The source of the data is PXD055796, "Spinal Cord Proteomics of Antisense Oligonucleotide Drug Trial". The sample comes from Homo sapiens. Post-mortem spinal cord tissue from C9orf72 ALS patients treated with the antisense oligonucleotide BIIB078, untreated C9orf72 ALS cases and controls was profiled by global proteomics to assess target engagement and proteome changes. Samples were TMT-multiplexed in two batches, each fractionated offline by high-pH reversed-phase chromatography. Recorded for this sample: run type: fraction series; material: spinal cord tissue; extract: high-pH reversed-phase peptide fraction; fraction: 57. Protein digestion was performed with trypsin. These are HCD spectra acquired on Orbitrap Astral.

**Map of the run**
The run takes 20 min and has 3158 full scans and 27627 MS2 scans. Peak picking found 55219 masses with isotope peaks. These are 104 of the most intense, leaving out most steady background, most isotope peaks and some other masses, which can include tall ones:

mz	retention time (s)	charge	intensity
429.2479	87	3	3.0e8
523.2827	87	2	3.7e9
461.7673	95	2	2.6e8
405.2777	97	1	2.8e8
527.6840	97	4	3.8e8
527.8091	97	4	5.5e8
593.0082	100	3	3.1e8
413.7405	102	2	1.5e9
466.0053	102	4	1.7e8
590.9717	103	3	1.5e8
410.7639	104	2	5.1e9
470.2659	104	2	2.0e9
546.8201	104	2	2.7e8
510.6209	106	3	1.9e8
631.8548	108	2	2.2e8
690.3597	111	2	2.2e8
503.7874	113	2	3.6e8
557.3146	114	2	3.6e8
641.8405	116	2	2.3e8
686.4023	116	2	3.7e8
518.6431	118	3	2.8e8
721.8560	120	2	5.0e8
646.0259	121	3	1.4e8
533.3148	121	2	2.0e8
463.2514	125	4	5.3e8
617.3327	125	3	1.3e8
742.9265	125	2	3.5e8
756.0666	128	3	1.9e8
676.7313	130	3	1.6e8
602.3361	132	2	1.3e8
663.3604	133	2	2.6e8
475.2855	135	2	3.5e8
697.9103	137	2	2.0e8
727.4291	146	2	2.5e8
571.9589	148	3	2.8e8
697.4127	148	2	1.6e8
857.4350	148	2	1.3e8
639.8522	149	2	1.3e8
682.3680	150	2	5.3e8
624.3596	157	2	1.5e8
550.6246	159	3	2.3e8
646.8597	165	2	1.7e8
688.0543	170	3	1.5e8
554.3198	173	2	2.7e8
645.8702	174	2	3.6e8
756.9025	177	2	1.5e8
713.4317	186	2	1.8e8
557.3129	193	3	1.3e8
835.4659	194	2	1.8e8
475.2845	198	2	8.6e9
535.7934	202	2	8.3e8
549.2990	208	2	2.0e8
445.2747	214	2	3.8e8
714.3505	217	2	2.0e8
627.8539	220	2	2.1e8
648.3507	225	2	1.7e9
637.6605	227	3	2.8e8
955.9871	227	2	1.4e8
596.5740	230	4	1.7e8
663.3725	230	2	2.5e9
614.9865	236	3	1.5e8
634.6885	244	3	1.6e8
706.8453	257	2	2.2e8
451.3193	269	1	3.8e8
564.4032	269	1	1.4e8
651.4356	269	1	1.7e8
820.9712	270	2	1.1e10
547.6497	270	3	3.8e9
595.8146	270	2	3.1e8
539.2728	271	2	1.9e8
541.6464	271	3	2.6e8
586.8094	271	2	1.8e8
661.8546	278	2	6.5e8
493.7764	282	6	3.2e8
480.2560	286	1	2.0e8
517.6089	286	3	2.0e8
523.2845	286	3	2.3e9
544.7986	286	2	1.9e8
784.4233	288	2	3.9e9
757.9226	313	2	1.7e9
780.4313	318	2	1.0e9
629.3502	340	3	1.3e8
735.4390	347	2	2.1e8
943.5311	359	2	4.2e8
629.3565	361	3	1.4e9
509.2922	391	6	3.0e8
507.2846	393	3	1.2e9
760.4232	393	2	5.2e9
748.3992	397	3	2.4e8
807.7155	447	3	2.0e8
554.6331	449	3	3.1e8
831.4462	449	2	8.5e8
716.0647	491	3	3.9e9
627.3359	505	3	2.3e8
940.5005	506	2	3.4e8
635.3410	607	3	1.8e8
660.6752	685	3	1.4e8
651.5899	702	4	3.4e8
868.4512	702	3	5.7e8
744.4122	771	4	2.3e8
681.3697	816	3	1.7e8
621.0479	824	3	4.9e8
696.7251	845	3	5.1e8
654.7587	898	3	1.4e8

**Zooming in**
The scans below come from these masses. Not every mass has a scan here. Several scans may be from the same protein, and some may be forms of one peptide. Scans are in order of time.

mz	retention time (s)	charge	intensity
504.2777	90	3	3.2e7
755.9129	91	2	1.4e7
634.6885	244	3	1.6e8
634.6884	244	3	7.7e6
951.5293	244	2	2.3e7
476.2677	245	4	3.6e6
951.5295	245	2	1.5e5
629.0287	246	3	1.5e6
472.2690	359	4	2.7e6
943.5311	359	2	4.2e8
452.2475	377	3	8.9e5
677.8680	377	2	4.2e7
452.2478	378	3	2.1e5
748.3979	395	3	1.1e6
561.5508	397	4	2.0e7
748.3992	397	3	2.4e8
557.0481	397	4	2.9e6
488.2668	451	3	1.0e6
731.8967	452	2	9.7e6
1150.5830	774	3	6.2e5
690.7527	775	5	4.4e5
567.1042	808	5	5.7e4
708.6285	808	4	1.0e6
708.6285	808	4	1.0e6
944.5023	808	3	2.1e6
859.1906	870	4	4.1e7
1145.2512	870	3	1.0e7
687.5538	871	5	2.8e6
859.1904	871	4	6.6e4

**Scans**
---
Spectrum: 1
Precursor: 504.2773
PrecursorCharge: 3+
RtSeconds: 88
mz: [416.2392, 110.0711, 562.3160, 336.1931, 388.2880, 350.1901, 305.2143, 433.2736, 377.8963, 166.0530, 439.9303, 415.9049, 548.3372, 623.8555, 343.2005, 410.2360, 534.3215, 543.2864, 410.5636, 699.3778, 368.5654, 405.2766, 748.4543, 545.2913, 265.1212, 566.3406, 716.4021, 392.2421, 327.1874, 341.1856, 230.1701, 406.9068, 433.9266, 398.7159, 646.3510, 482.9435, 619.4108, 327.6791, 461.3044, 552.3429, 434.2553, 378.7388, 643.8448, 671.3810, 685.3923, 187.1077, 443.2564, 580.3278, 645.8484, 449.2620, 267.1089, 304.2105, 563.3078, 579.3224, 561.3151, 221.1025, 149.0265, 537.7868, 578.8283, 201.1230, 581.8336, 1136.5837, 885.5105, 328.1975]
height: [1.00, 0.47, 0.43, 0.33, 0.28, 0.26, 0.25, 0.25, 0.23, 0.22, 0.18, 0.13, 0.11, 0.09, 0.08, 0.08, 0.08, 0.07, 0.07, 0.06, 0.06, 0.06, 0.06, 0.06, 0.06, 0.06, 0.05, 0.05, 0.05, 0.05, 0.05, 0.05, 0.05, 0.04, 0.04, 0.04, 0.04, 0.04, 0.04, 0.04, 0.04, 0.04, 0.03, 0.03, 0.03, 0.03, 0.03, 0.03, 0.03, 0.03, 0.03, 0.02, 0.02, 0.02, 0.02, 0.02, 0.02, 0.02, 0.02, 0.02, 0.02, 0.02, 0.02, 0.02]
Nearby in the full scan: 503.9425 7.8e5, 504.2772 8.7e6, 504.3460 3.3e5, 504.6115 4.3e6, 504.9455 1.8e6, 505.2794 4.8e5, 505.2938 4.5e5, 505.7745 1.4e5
Interpretation: [TMTpro]-QEHK[TMTpro]DVM[Oxidation] [0.99]
Source protein: Glial fibrillary acidic protein (GFAP, P14136)
Matched peaks:
m/z 110.0711: imm H
m/z 562.3160: b2
m/z 350.1901: b3++
m/z 305.2143: cleaved tag
m/z 433.2736: b1
m/z 166.0530: y1
m/z 623.8555: b5++
m/z 534.3215: a2
m/z 699.3778: b3
m/z 405.2766: a1
m/z 748.4543: y4-CH4SO
m/z 545.2913: b2-NH3
m/z 265.1212: y2
m/z 566.3406: b4++
m/z 341.1856: b3-H2O++
m/z 482.9435: prec-CH4SO+++
m/z 671.3810: a3
m/z 685.3923: HK[TMTpro]D internal
m/z 201.1230: y2-CH4SO
m/z 885.5105: y5-CH4SO

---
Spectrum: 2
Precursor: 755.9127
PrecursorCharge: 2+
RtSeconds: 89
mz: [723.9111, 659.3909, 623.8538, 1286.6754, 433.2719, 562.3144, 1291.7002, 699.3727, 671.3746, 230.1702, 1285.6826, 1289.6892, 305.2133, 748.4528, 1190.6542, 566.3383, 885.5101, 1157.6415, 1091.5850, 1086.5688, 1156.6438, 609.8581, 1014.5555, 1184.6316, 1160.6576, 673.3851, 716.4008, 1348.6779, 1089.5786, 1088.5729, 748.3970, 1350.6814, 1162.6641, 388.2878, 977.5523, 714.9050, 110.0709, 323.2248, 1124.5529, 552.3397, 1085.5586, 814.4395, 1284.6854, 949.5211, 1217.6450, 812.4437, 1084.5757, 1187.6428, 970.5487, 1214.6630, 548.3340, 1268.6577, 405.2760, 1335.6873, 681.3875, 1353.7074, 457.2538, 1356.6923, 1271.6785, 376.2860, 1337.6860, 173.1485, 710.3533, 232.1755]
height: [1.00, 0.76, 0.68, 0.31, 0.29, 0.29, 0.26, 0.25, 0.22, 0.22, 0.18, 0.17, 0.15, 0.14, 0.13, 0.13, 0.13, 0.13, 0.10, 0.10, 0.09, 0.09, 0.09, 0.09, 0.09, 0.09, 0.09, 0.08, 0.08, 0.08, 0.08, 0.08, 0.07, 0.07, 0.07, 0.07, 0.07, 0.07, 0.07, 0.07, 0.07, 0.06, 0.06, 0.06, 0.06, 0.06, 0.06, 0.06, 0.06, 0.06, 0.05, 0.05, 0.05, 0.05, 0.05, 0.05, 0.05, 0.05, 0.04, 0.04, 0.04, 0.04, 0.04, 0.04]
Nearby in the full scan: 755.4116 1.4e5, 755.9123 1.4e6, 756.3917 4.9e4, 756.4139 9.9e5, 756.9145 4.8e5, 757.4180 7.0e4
The same neutral mass as scan 1, in a different charge state and at about the same time. Shared peaks include scan 1's b1, b2, b3, b4++ and b5++.
Interpretation: [TMTpro]-QEHK[TMTpro]DVM[Oxidation] [0.98]
Source protein: Glial fibrillary acidic protein (GFAP, P14136)
Matched peaks:
m/z 723.9111: prec-CH4SO++
m/z 623.8538: b5++
m/z 433.2719: b1
m/z 562.3144: b2
m/z 699.3727: b3
m/z 671.3746: a3
m/z 305.2133: cleaved tag
m/z 748.4528: y4-CH4SO
m/z 566.3383: b4++
m/z 885.5101: y5-CH4SO
m/z 1014.5555: y6-CH4SO
m/z 673.3851: b6++
m/z 110.0709: imm H
m/z 814.4395: EHK[TMTpro]D internal
m/z 812.4437: y4
m/z 405.2760: a1

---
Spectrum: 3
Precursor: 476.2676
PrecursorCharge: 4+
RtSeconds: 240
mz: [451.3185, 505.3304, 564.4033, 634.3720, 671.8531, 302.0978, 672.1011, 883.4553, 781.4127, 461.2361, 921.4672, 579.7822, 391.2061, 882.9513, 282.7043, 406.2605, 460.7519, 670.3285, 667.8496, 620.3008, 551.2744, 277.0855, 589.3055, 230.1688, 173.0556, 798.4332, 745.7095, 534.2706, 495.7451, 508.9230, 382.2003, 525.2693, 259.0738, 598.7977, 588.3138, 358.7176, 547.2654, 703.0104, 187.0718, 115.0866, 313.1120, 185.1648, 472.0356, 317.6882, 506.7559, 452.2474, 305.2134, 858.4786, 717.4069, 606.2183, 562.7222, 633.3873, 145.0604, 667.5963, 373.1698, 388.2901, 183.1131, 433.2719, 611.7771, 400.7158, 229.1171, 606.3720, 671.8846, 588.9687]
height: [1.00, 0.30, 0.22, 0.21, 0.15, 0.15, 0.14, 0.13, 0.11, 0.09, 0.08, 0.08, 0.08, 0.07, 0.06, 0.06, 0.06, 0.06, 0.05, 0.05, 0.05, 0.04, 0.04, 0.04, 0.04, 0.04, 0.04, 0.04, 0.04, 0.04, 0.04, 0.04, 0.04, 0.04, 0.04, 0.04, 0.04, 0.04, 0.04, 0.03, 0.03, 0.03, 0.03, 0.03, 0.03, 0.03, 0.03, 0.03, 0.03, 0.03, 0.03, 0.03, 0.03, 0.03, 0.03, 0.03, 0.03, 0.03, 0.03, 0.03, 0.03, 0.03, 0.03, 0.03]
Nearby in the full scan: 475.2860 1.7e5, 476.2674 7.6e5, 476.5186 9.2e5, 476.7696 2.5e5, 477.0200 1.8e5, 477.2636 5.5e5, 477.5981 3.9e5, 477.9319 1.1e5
Interpretation: [TMTpro]-TVEM[Oxidation]R[Deamidated]DGEVIK[TMTpro] [0.90]
Source protein: Glial fibrillary acidic protein (GFAP, P14136)
Matched peaks:
m/z 451.3185: y1
m/z 505.3304: b2
m/z 564.4033: y2
m/z 634.3720: b3
m/z 302.0978: DGE internal
m/z 781.4127: b4
m/z 461.2361: b5-NH3++
m/z 921.4672: b5-NH3
m/z 282.7043: y2++
m/z 406.2605: b1
m/z 460.7519: b5-H2O++
m/z 620.3008: b8++
m/z 277.0855: EM[Oxidation] internal
m/z 173.0556: DG internal
m/z 259.0738: EM[Oxidation]-H2O internal
m/z 547.2654: b7-NH3++
m/z 187.0718: GE internal
m/z 305.2134: cleaved tag
m/z 717.4069: b4-CH4SO
m/z 145.0604: DG-CO internal
m/z 611.7771: b8-NH3++
m/z 229.1171: VE internal
m/z 606.3720: a3

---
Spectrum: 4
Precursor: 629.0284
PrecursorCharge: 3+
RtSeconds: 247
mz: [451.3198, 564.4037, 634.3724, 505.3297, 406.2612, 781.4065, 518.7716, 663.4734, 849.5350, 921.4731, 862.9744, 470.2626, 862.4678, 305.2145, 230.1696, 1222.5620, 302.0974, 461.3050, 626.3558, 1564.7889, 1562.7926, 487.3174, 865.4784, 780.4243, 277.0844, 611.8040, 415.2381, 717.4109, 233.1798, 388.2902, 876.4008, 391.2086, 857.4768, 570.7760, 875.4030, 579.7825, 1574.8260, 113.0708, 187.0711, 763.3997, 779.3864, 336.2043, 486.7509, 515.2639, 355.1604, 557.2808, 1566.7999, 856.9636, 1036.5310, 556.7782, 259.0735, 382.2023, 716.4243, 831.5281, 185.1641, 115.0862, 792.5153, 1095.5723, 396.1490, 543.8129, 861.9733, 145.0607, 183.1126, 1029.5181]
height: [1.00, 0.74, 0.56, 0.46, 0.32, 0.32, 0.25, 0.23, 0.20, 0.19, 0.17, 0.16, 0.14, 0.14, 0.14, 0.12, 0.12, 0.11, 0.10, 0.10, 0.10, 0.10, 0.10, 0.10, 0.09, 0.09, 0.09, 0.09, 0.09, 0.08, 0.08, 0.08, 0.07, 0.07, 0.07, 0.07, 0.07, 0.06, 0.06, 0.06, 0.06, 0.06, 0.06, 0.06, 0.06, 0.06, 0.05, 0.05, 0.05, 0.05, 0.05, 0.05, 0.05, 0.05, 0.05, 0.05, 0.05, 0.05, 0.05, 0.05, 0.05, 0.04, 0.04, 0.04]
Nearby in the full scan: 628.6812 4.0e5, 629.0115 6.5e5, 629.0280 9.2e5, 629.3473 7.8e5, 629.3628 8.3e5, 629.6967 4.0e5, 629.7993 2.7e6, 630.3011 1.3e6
Relative to scan 3, the neutral mass is about 16.98 Da lighter. Shared peaks include scan 3's b1, b2, b3, y1 and y2. Moved by the same mass, divided by the ion's charge: that scan's b8++ to 611.8040.
Interpretation: [TMTpro]-TVEMRDGEVIK[TMTpro] [0.99]
Source protein: Glial fibrillary acidic protein (GFAP, P14136)
Matched peaks:
m/z 451.3198: y1
m/z 564.4037: y2
m/z 634.3724: b3
m/z 505.3297: b2
m/z 406.2612: b1
m/z 518.7716: b6++
m/z 663.4734: y3
m/z 849.5350: y5
m/z 305.2145: cleaved tag
m/z 302.0974: DGE internal
m/z 626.3558: y8++
m/z 487.3174: b2-H2O
m/z 611.8040: b8++
m/z 187.0711: GE internal
m/z 1036.5310: b6
m/z 831.5281: y5-H2O
m/z 792.5153: y4

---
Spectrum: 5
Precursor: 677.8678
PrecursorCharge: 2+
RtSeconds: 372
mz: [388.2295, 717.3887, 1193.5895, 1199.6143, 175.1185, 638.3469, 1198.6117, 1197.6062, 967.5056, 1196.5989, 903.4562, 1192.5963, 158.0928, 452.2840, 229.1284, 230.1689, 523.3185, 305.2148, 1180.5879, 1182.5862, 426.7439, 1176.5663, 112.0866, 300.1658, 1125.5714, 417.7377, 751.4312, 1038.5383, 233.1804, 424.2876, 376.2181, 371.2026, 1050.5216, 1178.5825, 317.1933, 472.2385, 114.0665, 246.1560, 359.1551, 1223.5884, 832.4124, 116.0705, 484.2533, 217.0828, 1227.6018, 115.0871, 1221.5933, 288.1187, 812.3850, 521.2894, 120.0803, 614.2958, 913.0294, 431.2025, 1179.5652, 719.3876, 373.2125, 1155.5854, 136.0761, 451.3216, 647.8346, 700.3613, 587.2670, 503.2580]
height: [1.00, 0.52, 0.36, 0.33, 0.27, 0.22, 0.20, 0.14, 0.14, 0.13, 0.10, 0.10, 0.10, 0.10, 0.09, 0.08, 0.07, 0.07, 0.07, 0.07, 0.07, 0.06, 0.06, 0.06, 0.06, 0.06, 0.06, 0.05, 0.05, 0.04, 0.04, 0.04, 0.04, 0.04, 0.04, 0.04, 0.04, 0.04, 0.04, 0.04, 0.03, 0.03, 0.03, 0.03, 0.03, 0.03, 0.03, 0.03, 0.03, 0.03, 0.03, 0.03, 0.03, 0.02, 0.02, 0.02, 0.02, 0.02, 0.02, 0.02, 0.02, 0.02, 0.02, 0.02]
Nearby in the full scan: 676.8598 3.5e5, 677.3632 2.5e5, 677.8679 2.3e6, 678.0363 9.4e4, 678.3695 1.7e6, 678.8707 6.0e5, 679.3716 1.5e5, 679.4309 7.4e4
Interpretation: [TMTpro]-FADLTDAAAR [0.99]
Source protein: Glial fibrillary acidic protein (GFAP, P14136)
Matched peaks:
m/z 388.2295: y4
m/z 717.3887: y7
m/z 175.1185: y1
m/z 638.3469: b3
m/z 967.5056: b6
m/z 903.4562: y9
m/z 158.0928: y1-NH3
m/z 452.2840: b1
m/z 229.1284: y2-NH3
m/z 523.3185: b2
m/z 305.2148: cleaved tag
m/z 112.0866: imm R-NH3
m/z 300.1658: y3-NH3
m/z 751.4312: b4
m/z 1038.5383: b7
m/z 424.2876: a1
m/z 371.2026: y4-NH3
m/z 317.1933: y3
m/z 246.1560: y2
m/z 359.1551: TDAA internal
m/z 832.4124: y8
m/z 217.0828: TD internal
m/z 288.1187: TDA internal
m/z 120.0803: imm F
m/z 700.3613: y7-NH3
m/z 503.2580: y5

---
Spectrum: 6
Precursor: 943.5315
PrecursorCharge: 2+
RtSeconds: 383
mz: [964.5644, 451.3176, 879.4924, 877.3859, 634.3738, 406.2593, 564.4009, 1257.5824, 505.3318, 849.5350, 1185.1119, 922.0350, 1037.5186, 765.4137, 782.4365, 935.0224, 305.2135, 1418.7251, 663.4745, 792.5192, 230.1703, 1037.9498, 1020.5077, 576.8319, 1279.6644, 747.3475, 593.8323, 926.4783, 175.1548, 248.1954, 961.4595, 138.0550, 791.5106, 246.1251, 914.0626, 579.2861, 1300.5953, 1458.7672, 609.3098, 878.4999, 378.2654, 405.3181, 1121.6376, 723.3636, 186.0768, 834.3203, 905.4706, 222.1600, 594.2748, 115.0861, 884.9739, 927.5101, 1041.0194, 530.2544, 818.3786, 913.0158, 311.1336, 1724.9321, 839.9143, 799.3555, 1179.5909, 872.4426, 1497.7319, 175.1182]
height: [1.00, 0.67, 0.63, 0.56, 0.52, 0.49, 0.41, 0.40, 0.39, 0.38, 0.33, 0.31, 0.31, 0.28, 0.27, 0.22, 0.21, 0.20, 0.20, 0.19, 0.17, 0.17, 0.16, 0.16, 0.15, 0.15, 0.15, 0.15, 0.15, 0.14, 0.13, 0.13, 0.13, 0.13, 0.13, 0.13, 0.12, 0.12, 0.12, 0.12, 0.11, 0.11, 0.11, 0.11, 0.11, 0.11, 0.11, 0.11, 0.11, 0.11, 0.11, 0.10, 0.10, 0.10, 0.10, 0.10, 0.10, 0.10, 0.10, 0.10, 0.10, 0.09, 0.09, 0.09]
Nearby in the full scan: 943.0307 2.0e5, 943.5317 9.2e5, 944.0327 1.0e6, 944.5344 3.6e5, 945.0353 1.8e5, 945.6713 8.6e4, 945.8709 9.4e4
Against scan 4, the neutral mass is about 0.99 Da heavier. Recurring here: scan 4's b1, b2, b3, y1, y2, y3, y4 and y5. Moved by the same mass: that scan's b6 to 1037.5186.
Interpretation: [TMTpro]-TVEMR[Deamidated]DGEVIK[TMTpro] [0.90]
Source protein: Glial fibrillary acidic protein (GFAP, P14136)
Matched peaks:
m/z 964.5644: y6
m/z 451.3176: y1
m/z 634.3738: b3
m/z 406.2593: b1
m/z 564.4009: y2
m/z 505.3318: b2
m/z 849.5350: y5
m/z 1037.5186: b6
m/z 765.4137: b4
m/z 935.0224: prec-NH3++
m/z 305.2135: cleaved tag
m/z 1418.7251: b10-NH3
m/z 663.4745: y3
m/z 792.5192: y4
m/z 1020.5077: b6-NH3
m/z 378.2654: a1
m/z 1121.6376: y7
m/z 905.4706: b5-NH3

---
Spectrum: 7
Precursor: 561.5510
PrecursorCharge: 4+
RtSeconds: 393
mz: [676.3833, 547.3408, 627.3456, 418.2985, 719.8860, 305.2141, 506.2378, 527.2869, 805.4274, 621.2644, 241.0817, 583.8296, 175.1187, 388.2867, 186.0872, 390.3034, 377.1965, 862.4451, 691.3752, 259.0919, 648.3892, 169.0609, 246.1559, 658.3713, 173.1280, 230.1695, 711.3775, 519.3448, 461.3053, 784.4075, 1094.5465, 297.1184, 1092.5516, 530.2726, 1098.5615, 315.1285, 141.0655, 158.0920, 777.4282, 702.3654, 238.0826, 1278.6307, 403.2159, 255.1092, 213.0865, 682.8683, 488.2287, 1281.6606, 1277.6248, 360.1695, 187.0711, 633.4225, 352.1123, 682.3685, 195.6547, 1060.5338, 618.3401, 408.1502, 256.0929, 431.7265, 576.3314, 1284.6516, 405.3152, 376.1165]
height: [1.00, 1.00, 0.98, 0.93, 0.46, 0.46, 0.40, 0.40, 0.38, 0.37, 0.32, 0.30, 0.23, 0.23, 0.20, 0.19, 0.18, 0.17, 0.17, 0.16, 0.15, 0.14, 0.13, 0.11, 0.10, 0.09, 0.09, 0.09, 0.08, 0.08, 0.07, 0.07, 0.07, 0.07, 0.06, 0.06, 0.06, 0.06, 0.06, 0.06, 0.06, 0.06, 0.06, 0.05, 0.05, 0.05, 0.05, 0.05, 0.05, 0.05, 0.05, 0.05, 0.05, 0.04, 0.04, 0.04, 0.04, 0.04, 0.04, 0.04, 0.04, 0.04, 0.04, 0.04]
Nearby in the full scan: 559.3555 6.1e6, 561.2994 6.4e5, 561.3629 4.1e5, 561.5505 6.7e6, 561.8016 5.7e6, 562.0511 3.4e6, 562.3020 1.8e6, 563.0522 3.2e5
Interpretation: [TMTpro]-LEEEGQSLK[TMTpro]DEMAR [0.99]
Source protein: Glial fibrillary acidic protein (GFAP, P14136)
Matched peaks:
m/z 676.3833: b3
m/z 547.3408: b2
m/z 627.3456: y8++
m/z 418.2985: b1
m/z 719.8860: y10++
m/z 305.2141: cleaved tag
m/z 506.2378: y4
m/z 527.2869: y6++
m/z 805.4274: b4
m/z 621.2644: y5
m/z 241.0817: EE-H2O internal
m/z 583.8296: y7++
m/z 175.1187: y1
m/z 186.0872: GQ internal
m/z 390.3034: a1
m/z 377.1965: y3
m/z 862.4451: b5
m/z 691.3752: y9++
m/z 259.0919: EE internal
m/z 648.3892: a3
m/z 169.0609: EG-H2O internal
m/z 246.1559: y2
m/z 658.3713: b3-H2O
m/z 711.3775: y10-NH3++
m/z 519.3448: a2
m/z 784.4075: y11++
m/z 297.1184: EGQ-H2O internal
m/z 315.1285: EGQ internal
m/z 158.0920: y1-NH3
m/z 777.4282: a4
m/z 682.8683: y9-NH3++
m/z 488.2287: y4-H2O
m/z 360.1695: y3-NH3
m/z 187.0711: EG internal
m/z 633.4225: SLK[TMTpro] internal
m/z 682.3685: y9-H2O++
m/z 618.3401: y8-H2O++
m/z 376.1165: DEM internal

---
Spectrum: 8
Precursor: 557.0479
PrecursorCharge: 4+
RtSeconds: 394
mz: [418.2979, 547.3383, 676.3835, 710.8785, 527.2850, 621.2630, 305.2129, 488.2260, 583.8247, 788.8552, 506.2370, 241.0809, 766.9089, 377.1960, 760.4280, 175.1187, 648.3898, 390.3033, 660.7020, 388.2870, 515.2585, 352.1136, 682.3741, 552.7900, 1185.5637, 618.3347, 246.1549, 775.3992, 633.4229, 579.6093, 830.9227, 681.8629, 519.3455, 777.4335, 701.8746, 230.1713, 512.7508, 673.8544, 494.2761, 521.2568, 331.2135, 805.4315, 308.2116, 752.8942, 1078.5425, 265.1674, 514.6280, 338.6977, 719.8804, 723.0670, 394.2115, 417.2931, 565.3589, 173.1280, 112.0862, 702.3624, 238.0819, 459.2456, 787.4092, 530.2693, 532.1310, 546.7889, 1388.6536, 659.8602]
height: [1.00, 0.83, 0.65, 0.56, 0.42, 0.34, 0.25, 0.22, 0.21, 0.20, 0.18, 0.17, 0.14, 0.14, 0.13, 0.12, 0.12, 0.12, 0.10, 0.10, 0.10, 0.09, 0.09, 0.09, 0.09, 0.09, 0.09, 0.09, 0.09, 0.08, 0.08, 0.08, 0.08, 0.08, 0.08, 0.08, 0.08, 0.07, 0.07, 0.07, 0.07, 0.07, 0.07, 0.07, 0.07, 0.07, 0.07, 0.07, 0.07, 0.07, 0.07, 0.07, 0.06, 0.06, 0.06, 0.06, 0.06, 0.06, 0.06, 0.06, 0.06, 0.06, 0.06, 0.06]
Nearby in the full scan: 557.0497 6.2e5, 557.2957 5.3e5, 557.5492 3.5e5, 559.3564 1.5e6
Relative to scan 7, this peptide measures about 18.01 Da lighter. The peaks in common include scan 7's b4, y1, y2, y3, y4, y5, y6++ and y7++. Moved by the same mass, divided by the ion's charge: scan 7's y8++ to 618.3347, y9++ to 682.3741, y10++ to 710.8785, y11++ to 775.3992.
Interpretation: [TMTpro]-LEEEGQS[Dehydrated]LK[TMTpro]DEMAR [0.75] or [TMTpro]-LEEE[Dehydrated]GQSLK[TMTpro]DEMAR [0.15]
The fragments leave the site open.
Source protein: Glial fibrillary acidic protein (GFAP, P14136)
Matched peaks (top candidate):
m/z 418.2979: b1
m/z 547.3383: b2
m/z 676.3835: b3
m/z 710.8785: y10++
m/z 527.2850: y6++
m/z 621.2630: y5
m/z 305.2129: cleaved tag
m/z 488.2260: y4-H2O
m/z 583.8247: y7++
m/z 506.2370: y4
m/z 377.1960: y3
m/z 175.1187: y1
m/z 648.3898: a3
m/z 390.3033: a1
m/z 682.3741: y9++
m/z 552.7900: prec-NH3++++
m/z 618.3347: y8++
m/z 246.1549: y2
m/z 775.3992: y11++
m/z 830.9227: y12-H2O++
m/z 519.3455: a2
m/z 777.4335: a4
m/z 701.8746: y10-H2O++
m/z 673.8544: y9-NH3++
m/z 805.4315: b4
m/z 112.0862: imm R-NH3
m/z 702.3624: y10-NH3++
m/z 787.4092: b4-H2O

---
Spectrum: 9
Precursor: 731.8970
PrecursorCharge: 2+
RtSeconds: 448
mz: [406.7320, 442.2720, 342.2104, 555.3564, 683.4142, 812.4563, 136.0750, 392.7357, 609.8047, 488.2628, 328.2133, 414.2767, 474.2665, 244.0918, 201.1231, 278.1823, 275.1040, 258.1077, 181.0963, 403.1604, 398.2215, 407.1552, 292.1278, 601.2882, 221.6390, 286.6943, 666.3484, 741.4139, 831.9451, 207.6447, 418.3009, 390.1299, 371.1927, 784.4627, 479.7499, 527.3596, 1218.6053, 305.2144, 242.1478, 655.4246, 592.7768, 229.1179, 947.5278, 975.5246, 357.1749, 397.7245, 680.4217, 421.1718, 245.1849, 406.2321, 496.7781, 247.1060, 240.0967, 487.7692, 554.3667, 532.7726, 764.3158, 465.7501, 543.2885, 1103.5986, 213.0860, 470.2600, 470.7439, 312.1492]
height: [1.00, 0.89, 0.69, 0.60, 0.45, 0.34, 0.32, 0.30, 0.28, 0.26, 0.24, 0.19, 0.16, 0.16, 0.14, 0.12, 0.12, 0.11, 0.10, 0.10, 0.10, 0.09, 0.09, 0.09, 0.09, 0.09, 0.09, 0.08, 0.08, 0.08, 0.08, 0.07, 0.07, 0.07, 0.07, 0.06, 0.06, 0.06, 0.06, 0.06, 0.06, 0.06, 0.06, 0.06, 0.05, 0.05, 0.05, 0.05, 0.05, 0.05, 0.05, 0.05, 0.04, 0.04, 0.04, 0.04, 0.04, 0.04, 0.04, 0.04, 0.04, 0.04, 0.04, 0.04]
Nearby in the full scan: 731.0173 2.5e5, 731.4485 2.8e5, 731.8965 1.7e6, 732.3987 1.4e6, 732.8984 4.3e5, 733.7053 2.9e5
Interpretation: [TMTpro]-HLQEYQDLL [0.99]
Source protein: Glial fibrillary acidic protein (GFAP, P14136)
Matched peaks:
m/z 406.7320: b4++
m/z 442.2720: b1
m/z 555.3564: b2
m/z 683.4142: b3
m/z 812.4563: b4
m/z 136.0750: imm Y
m/z 609.8047: b7++
m/z 414.2767: a1
m/z 244.0918: QD internal
m/z 201.1231: DL-CO internal
m/z 258.1077: QE internal
m/z 403.1604: QEY-H2O internal
m/z 398.2215: b4-NH3++
m/z 407.1552: YQD internal
m/z 292.1278: YQ internal
m/z 601.2882: b7-NH3++
m/z 666.3484: b8++
m/z 371.1927: LQE internal
m/z 784.4627: a4
m/z 479.7499: b5-NH3++
m/z 527.3596: a2
m/z 1218.6053: b7
m/z 305.2144: cleaved tag
m/z 242.1478: LQ internal
m/z 655.4246: a3
m/z 229.1179: DL internal
m/z 947.5278: a5
m/z 975.5246: b5
m/z 357.1749: QDL internal
m/z 397.7245: b4-H2O++
m/z 421.1718: QEY internal
m/z 245.1849: y2
m/z 240.0967: QE-H2O internal
m/z 543.2885: b6-H2O++
m/z 470.2600: y4-H2O

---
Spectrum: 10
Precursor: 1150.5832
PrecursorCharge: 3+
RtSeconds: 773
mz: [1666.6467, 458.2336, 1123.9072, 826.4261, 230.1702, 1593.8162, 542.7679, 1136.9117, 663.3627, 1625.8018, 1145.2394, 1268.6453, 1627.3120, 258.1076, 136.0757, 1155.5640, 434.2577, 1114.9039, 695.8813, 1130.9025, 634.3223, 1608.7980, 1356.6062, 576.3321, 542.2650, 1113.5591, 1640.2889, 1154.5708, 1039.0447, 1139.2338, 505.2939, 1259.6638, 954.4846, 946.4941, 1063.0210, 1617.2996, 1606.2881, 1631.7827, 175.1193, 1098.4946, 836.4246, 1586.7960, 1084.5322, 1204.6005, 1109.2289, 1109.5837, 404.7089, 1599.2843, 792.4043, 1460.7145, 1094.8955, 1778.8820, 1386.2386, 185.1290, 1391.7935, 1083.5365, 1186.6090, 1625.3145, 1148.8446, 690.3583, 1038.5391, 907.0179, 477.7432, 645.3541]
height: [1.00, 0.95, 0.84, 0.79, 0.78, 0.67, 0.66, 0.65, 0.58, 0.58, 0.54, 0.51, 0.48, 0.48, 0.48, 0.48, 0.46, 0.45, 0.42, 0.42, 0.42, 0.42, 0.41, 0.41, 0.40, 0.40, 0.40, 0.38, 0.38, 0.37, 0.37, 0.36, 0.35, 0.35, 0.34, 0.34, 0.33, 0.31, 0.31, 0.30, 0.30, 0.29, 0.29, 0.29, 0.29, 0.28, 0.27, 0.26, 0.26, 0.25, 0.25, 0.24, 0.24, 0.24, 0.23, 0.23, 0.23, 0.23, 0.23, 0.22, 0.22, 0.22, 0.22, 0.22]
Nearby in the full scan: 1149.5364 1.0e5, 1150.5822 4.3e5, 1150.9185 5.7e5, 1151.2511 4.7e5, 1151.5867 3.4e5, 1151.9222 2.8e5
Interpretation: [TMTpro]-EAASYQEALARLEEEGQ[Deamidated]SLK[TMTpro]DEM[Oxidation]AR [0.60] or [TMTpro]-EAASYQEALARLEEEGQSLK[TMTpro]DEM[Oxidation]AR as its M+1 isotope [0.25]
The 1 Da shift has two readings: isotope or deamidation.
Source protein: Glial fibrillary acidic protein (GFAP, P14136)
Matched peaks (top candidate):
m/z 458.2336: y4-CH4SO
m/z 826.4261: b5
m/z 663.3627: b4
m/z 136.0757: imm Y
m/z 1155.5640: b8 M+1
m/z 434.2577: b1
m/z 576.3321: b3
m/z 1154.5708: b8
m/z 505.2939: b2
m/z 954.4846: b6
m/z 175.1193: y1
m/z 1084.5322: b7 M+1
m/z 1778.8820: y13-CH4SO
m/z 1083.5365: b7
m/z 645.3541: b4-H2O

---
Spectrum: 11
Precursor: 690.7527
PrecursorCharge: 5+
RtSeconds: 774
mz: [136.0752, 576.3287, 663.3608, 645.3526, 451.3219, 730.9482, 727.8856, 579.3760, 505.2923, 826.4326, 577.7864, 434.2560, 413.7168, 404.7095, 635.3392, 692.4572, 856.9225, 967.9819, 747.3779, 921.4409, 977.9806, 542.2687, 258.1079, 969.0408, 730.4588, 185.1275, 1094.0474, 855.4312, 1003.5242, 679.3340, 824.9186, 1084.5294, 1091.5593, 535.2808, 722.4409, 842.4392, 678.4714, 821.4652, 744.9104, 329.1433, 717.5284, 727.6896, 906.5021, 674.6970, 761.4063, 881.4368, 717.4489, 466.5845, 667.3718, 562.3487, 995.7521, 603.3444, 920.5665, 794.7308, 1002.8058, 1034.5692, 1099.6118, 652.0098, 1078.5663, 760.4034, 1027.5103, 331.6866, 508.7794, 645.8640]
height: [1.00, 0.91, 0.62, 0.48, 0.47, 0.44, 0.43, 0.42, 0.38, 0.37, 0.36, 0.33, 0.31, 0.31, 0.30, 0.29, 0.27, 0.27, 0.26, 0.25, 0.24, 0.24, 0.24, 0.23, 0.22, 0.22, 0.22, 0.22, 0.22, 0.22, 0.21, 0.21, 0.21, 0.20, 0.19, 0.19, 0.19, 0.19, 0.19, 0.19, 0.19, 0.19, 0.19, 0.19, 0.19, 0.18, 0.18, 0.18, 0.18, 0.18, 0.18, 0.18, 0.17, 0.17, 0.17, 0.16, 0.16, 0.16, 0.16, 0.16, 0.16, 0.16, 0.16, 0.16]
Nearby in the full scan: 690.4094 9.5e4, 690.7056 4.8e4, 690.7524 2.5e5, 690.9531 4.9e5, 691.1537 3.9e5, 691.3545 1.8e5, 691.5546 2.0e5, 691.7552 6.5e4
Interpretation: [TMTpro]-EAASYQ[Deamidated]EALARLEEEGQSLK[TMTpro]DEM[Oxidation]AR [0.55] or [TMTpro]-EAASYQEALARLEEEGQSLK[TMTpro]DEM[Oxidation]AR as its M+1 isotope [0.30]
The 1 Da shift has two readings: isotope or deamidation.
Source protein: Glial fibrillary acidic protein (GFAP, P14136)
Matched peaks (top candidate):
m/z 136.0752: imm Y
m/z 576.3287: b3
m/z 663.3608: b4
m/z 645.3526: b4-H2O
m/z 727.8856: y10++
m/z 505.2923: b2
m/z 826.4326: b5
m/z 434.2560: b1
m/z 635.3392: y8++
m/z 856.9225: y12++
m/z 921.4409: y13++
m/z 977.9806: y14++
m/z 824.9186: y12-CH4SO++
m/z 1084.5294: b7
m/z 1091.5593: y16++
m/z 535.2808: y6++
m/z 466.5845: y9+++
m/z 603.3444: y8-CH4SO++

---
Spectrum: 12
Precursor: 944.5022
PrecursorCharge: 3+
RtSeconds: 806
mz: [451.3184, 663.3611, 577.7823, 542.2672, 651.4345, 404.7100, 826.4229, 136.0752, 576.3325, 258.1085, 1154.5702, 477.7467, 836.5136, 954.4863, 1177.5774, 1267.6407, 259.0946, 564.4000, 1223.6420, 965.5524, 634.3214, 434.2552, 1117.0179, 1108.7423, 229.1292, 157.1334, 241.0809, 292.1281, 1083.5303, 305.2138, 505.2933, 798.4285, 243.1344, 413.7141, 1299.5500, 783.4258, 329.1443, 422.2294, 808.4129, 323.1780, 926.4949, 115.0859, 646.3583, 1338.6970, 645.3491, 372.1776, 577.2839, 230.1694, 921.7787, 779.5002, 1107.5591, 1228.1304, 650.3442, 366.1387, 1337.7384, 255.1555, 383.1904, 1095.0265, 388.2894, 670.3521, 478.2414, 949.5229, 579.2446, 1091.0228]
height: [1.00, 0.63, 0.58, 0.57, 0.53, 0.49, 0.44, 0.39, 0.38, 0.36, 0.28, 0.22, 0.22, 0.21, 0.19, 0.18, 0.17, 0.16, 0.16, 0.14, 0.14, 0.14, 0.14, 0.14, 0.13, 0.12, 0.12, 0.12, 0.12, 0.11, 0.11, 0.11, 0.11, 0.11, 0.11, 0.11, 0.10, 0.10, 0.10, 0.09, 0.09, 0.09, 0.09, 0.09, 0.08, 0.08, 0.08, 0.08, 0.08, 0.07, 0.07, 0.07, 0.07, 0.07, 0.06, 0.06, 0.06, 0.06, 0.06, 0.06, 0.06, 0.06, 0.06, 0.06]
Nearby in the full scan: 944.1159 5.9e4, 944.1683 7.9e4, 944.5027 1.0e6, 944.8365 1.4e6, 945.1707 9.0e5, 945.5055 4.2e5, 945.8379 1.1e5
Interpretation: [TMTpro]-EAASYQEALARLEEEGQSLK[TMTpro] as its M+1 isotope [0.90]
Source protein: Glial fibrillary acidic protein (GFAP, P14136)
Matched peaks:
m/z 451.3184: y1
m/z 663.3611: b4
m/z 651.4345: y3
m/z 826.4229: b5
m/z 136.0752: imm Y
m/z 576.3325: b3
m/z 258.1085: QE internal
m/z 1154.5702: b8
m/z 836.5136: y5
m/z 954.4863: b6
m/z 1267.6407: b9
m/z 564.4000: y2
m/z 1223.6420: y8
m/z 965.5524: y6
m/z 434.2552: b1
m/z 292.1281: YQ internal
m/z 1083.5303: b7
m/z 305.2138: cleaved tag
m/z 505.2933: b2
m/z 798.4285: a5
m/z 243.1344: LE internal
m/z 329.1443: QEA internal
m/z 808.4129: b5-H2O
m/z 646.3583: b4-H2O M+1
m/z 1338.6970: b10
m/z 645.3491: b4-H2O
m/z 372.1776: LEE internal
m/z 779.5002: y4

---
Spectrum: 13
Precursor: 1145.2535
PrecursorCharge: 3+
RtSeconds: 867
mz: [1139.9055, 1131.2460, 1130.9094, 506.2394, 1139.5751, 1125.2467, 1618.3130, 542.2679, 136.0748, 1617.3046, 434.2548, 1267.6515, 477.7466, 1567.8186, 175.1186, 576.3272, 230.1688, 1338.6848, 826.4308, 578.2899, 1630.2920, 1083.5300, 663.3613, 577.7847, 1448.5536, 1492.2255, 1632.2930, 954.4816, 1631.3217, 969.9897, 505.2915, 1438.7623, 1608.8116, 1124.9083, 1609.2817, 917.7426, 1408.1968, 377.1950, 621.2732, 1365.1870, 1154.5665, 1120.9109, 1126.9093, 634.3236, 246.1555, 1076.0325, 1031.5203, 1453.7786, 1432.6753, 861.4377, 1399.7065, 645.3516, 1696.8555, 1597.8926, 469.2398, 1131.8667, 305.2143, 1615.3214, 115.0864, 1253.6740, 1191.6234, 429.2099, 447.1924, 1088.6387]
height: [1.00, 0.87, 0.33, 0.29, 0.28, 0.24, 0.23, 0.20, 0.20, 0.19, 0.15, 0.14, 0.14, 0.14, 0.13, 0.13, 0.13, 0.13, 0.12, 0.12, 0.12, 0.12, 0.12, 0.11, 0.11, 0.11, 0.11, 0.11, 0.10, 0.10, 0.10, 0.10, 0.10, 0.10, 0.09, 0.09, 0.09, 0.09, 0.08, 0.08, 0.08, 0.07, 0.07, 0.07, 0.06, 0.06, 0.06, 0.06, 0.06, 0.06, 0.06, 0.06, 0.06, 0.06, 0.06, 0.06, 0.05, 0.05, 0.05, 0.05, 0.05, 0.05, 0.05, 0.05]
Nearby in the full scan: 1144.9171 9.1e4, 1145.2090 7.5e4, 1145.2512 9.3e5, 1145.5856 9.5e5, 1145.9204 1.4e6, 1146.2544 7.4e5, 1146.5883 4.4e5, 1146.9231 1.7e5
Interpretation: [TMTpro]-EAASYQEALARLEEEGQSLK[TMTpro]DEMAR as its M+1 isotope [0.99]
Source protein: Glial fibrillary acidic protein (GFAP, P14136)
Matched peaks:
m/z 506.2394: y4
m/z 136.0748: imm Y
m/z 434.2548: b1
m/z 1267.6515: b9
m/z 1567.8186: y11
m/z 175.1186: y1
m/z 576.3272: b3
m/z 1338.6848: b10
m/z 826.4308: b5
m/z 1083.5300: b7
m/z 663.3613: b4
m/z 954.4816: b6
m/z 969.9897: y14++
m/z 505.2915: b2
m/z 1438.7623: y10
m/z 377.1950: y3
m/z 621.2732: y5
m/z 1154.5665: b8
m/z 246.1555: y2
m/z 645.3516: b4-H2O
m/z 1696.8555: y12
m/z 305.2143: cleaved tag
m/z 1253.6740: y8

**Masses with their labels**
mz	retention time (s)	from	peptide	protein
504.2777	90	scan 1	[TMTpro]-QEHK[TMTpro]DVM[Oxidation]	GFAP
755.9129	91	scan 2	[TMTpro]-QEHK[TMTpro]DVM[Oxidation]	GFAP
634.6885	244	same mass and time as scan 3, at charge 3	[TMTpro]-TVEM[Oxidation]R[Deamidated]DGEVIK[TMTpro]	GFAP
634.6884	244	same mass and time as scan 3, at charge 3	[TMTpro]-TVEM[Oxidation]R[Deamidated]DGEVIK[TMTpro]	GFAP
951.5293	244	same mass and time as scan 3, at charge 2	[TMTpro]-TVEM[Oxidation]R[Deamidated]DGEVIK[TMTpro]	GFAP
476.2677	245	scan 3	[TMTpro]-TVEM[Oxidation]R[Deamidated]DGEVIK[TMTpro]	GFAP
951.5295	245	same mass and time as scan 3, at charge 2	[TMTpro]-TVEM[Oxidation]R[Deamidated]DGEVIK[TMTpro]	GFAP
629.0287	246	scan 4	[TMTpro]-TVEMRDGEVIK[TMTpro]	GFAP
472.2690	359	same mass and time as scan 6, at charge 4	[TMTpro]-TVEMR[Deamidated]DGEVIK[TMTpro]	GFAP
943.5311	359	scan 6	[TMTpro]-TVEMR[Deamidated]DGEVIK[TMTpro]	GFAP
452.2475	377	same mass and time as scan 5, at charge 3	[TMTpro]-FADLTDAAAR	GFAP
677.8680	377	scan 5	[TMTpro]-FADLTDAAAR	GFAP
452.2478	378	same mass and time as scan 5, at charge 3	[TMTpro]-FADLTDAAAR	GFAP
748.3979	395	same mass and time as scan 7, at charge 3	[TMTpro]-LEEEGQSLK[TMTpro]DEMAR	GFAP
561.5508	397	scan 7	[TMTpro]-LEEEGQSLK[TMTpro]DEMAR	GFAP
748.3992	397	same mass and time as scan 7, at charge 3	[TMTpro]-LEEEGQSLK[TMTpro]DEMAR	GFAP
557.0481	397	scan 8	[TMTpro]-LEEEGQS[Dehydrated]LK[TMTpro]DEMAR (site uncertain)	GFAP
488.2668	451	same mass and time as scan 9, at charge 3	[TMTpro]-HLQEYQDLL	GFAP
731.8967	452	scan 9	[TMTpro]-HLQEYQDLL	GFAP
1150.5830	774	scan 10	[TMTpro]-EAASYQEALARLEEEGQ[Deamidated]SLK[TMTpro]DEM[Oxidation]AR (uncertain)	GFAP
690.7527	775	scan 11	[TMTpro]-EAASYQ[Deamidated]EALARLEEEGQSLK[TMTpro]DEM[Oxidation]AR (uncertain)	GFAP
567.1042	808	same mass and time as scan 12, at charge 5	[TMTpro]-EAASYQEALARLEEEGQSLK[TMTpro] as its M+1 isotope	GFAP
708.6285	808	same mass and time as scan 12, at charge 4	[TMTpro]-EAASYQEALARLEEEGQSLK[TMTpro] as its M+1 isotope	GFAP
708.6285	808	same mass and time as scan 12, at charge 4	[TMTpro]-EAASYQEALARLEEEGQSLK[TMTpro] as its M+1 isotope	GFAP
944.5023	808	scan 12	[TMTpro]-EAASYQEALARLEEEGQSLK[TMTpro] as its M+1 isotope	GFAP
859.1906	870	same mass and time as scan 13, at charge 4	[TMTpro]-EAASYQEALARLEEEGQSLK[TMTpro]DEMAR as its M+1 isotope	GFAP
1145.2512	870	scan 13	[TMTpro]-EAASYQEALARLEEEGQSLK[TMTpro]DEMAR as its M+1 isotope	GFAP
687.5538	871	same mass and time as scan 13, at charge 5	[TMTpro]-EAASYQEALARLEEEGQSLK[TMTpro]DEMAR as its M+1 isotope	GFAP
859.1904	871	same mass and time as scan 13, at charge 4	[TMTpro]-EAASYQEALARLEEEGQSLK[TMTpro]DEMAR as its M+1 isotope	GFAP

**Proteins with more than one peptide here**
- Scans 1, 2, 3, 4, 5, 6, 7, 8, 9, 10, 11, 12 and 13: 7 peptides of Glial fibrillary acidic protein (GFAP, P14136). These scans cover residues 261-270, 320-353, 412-422 and 426-432 of its 432 residues.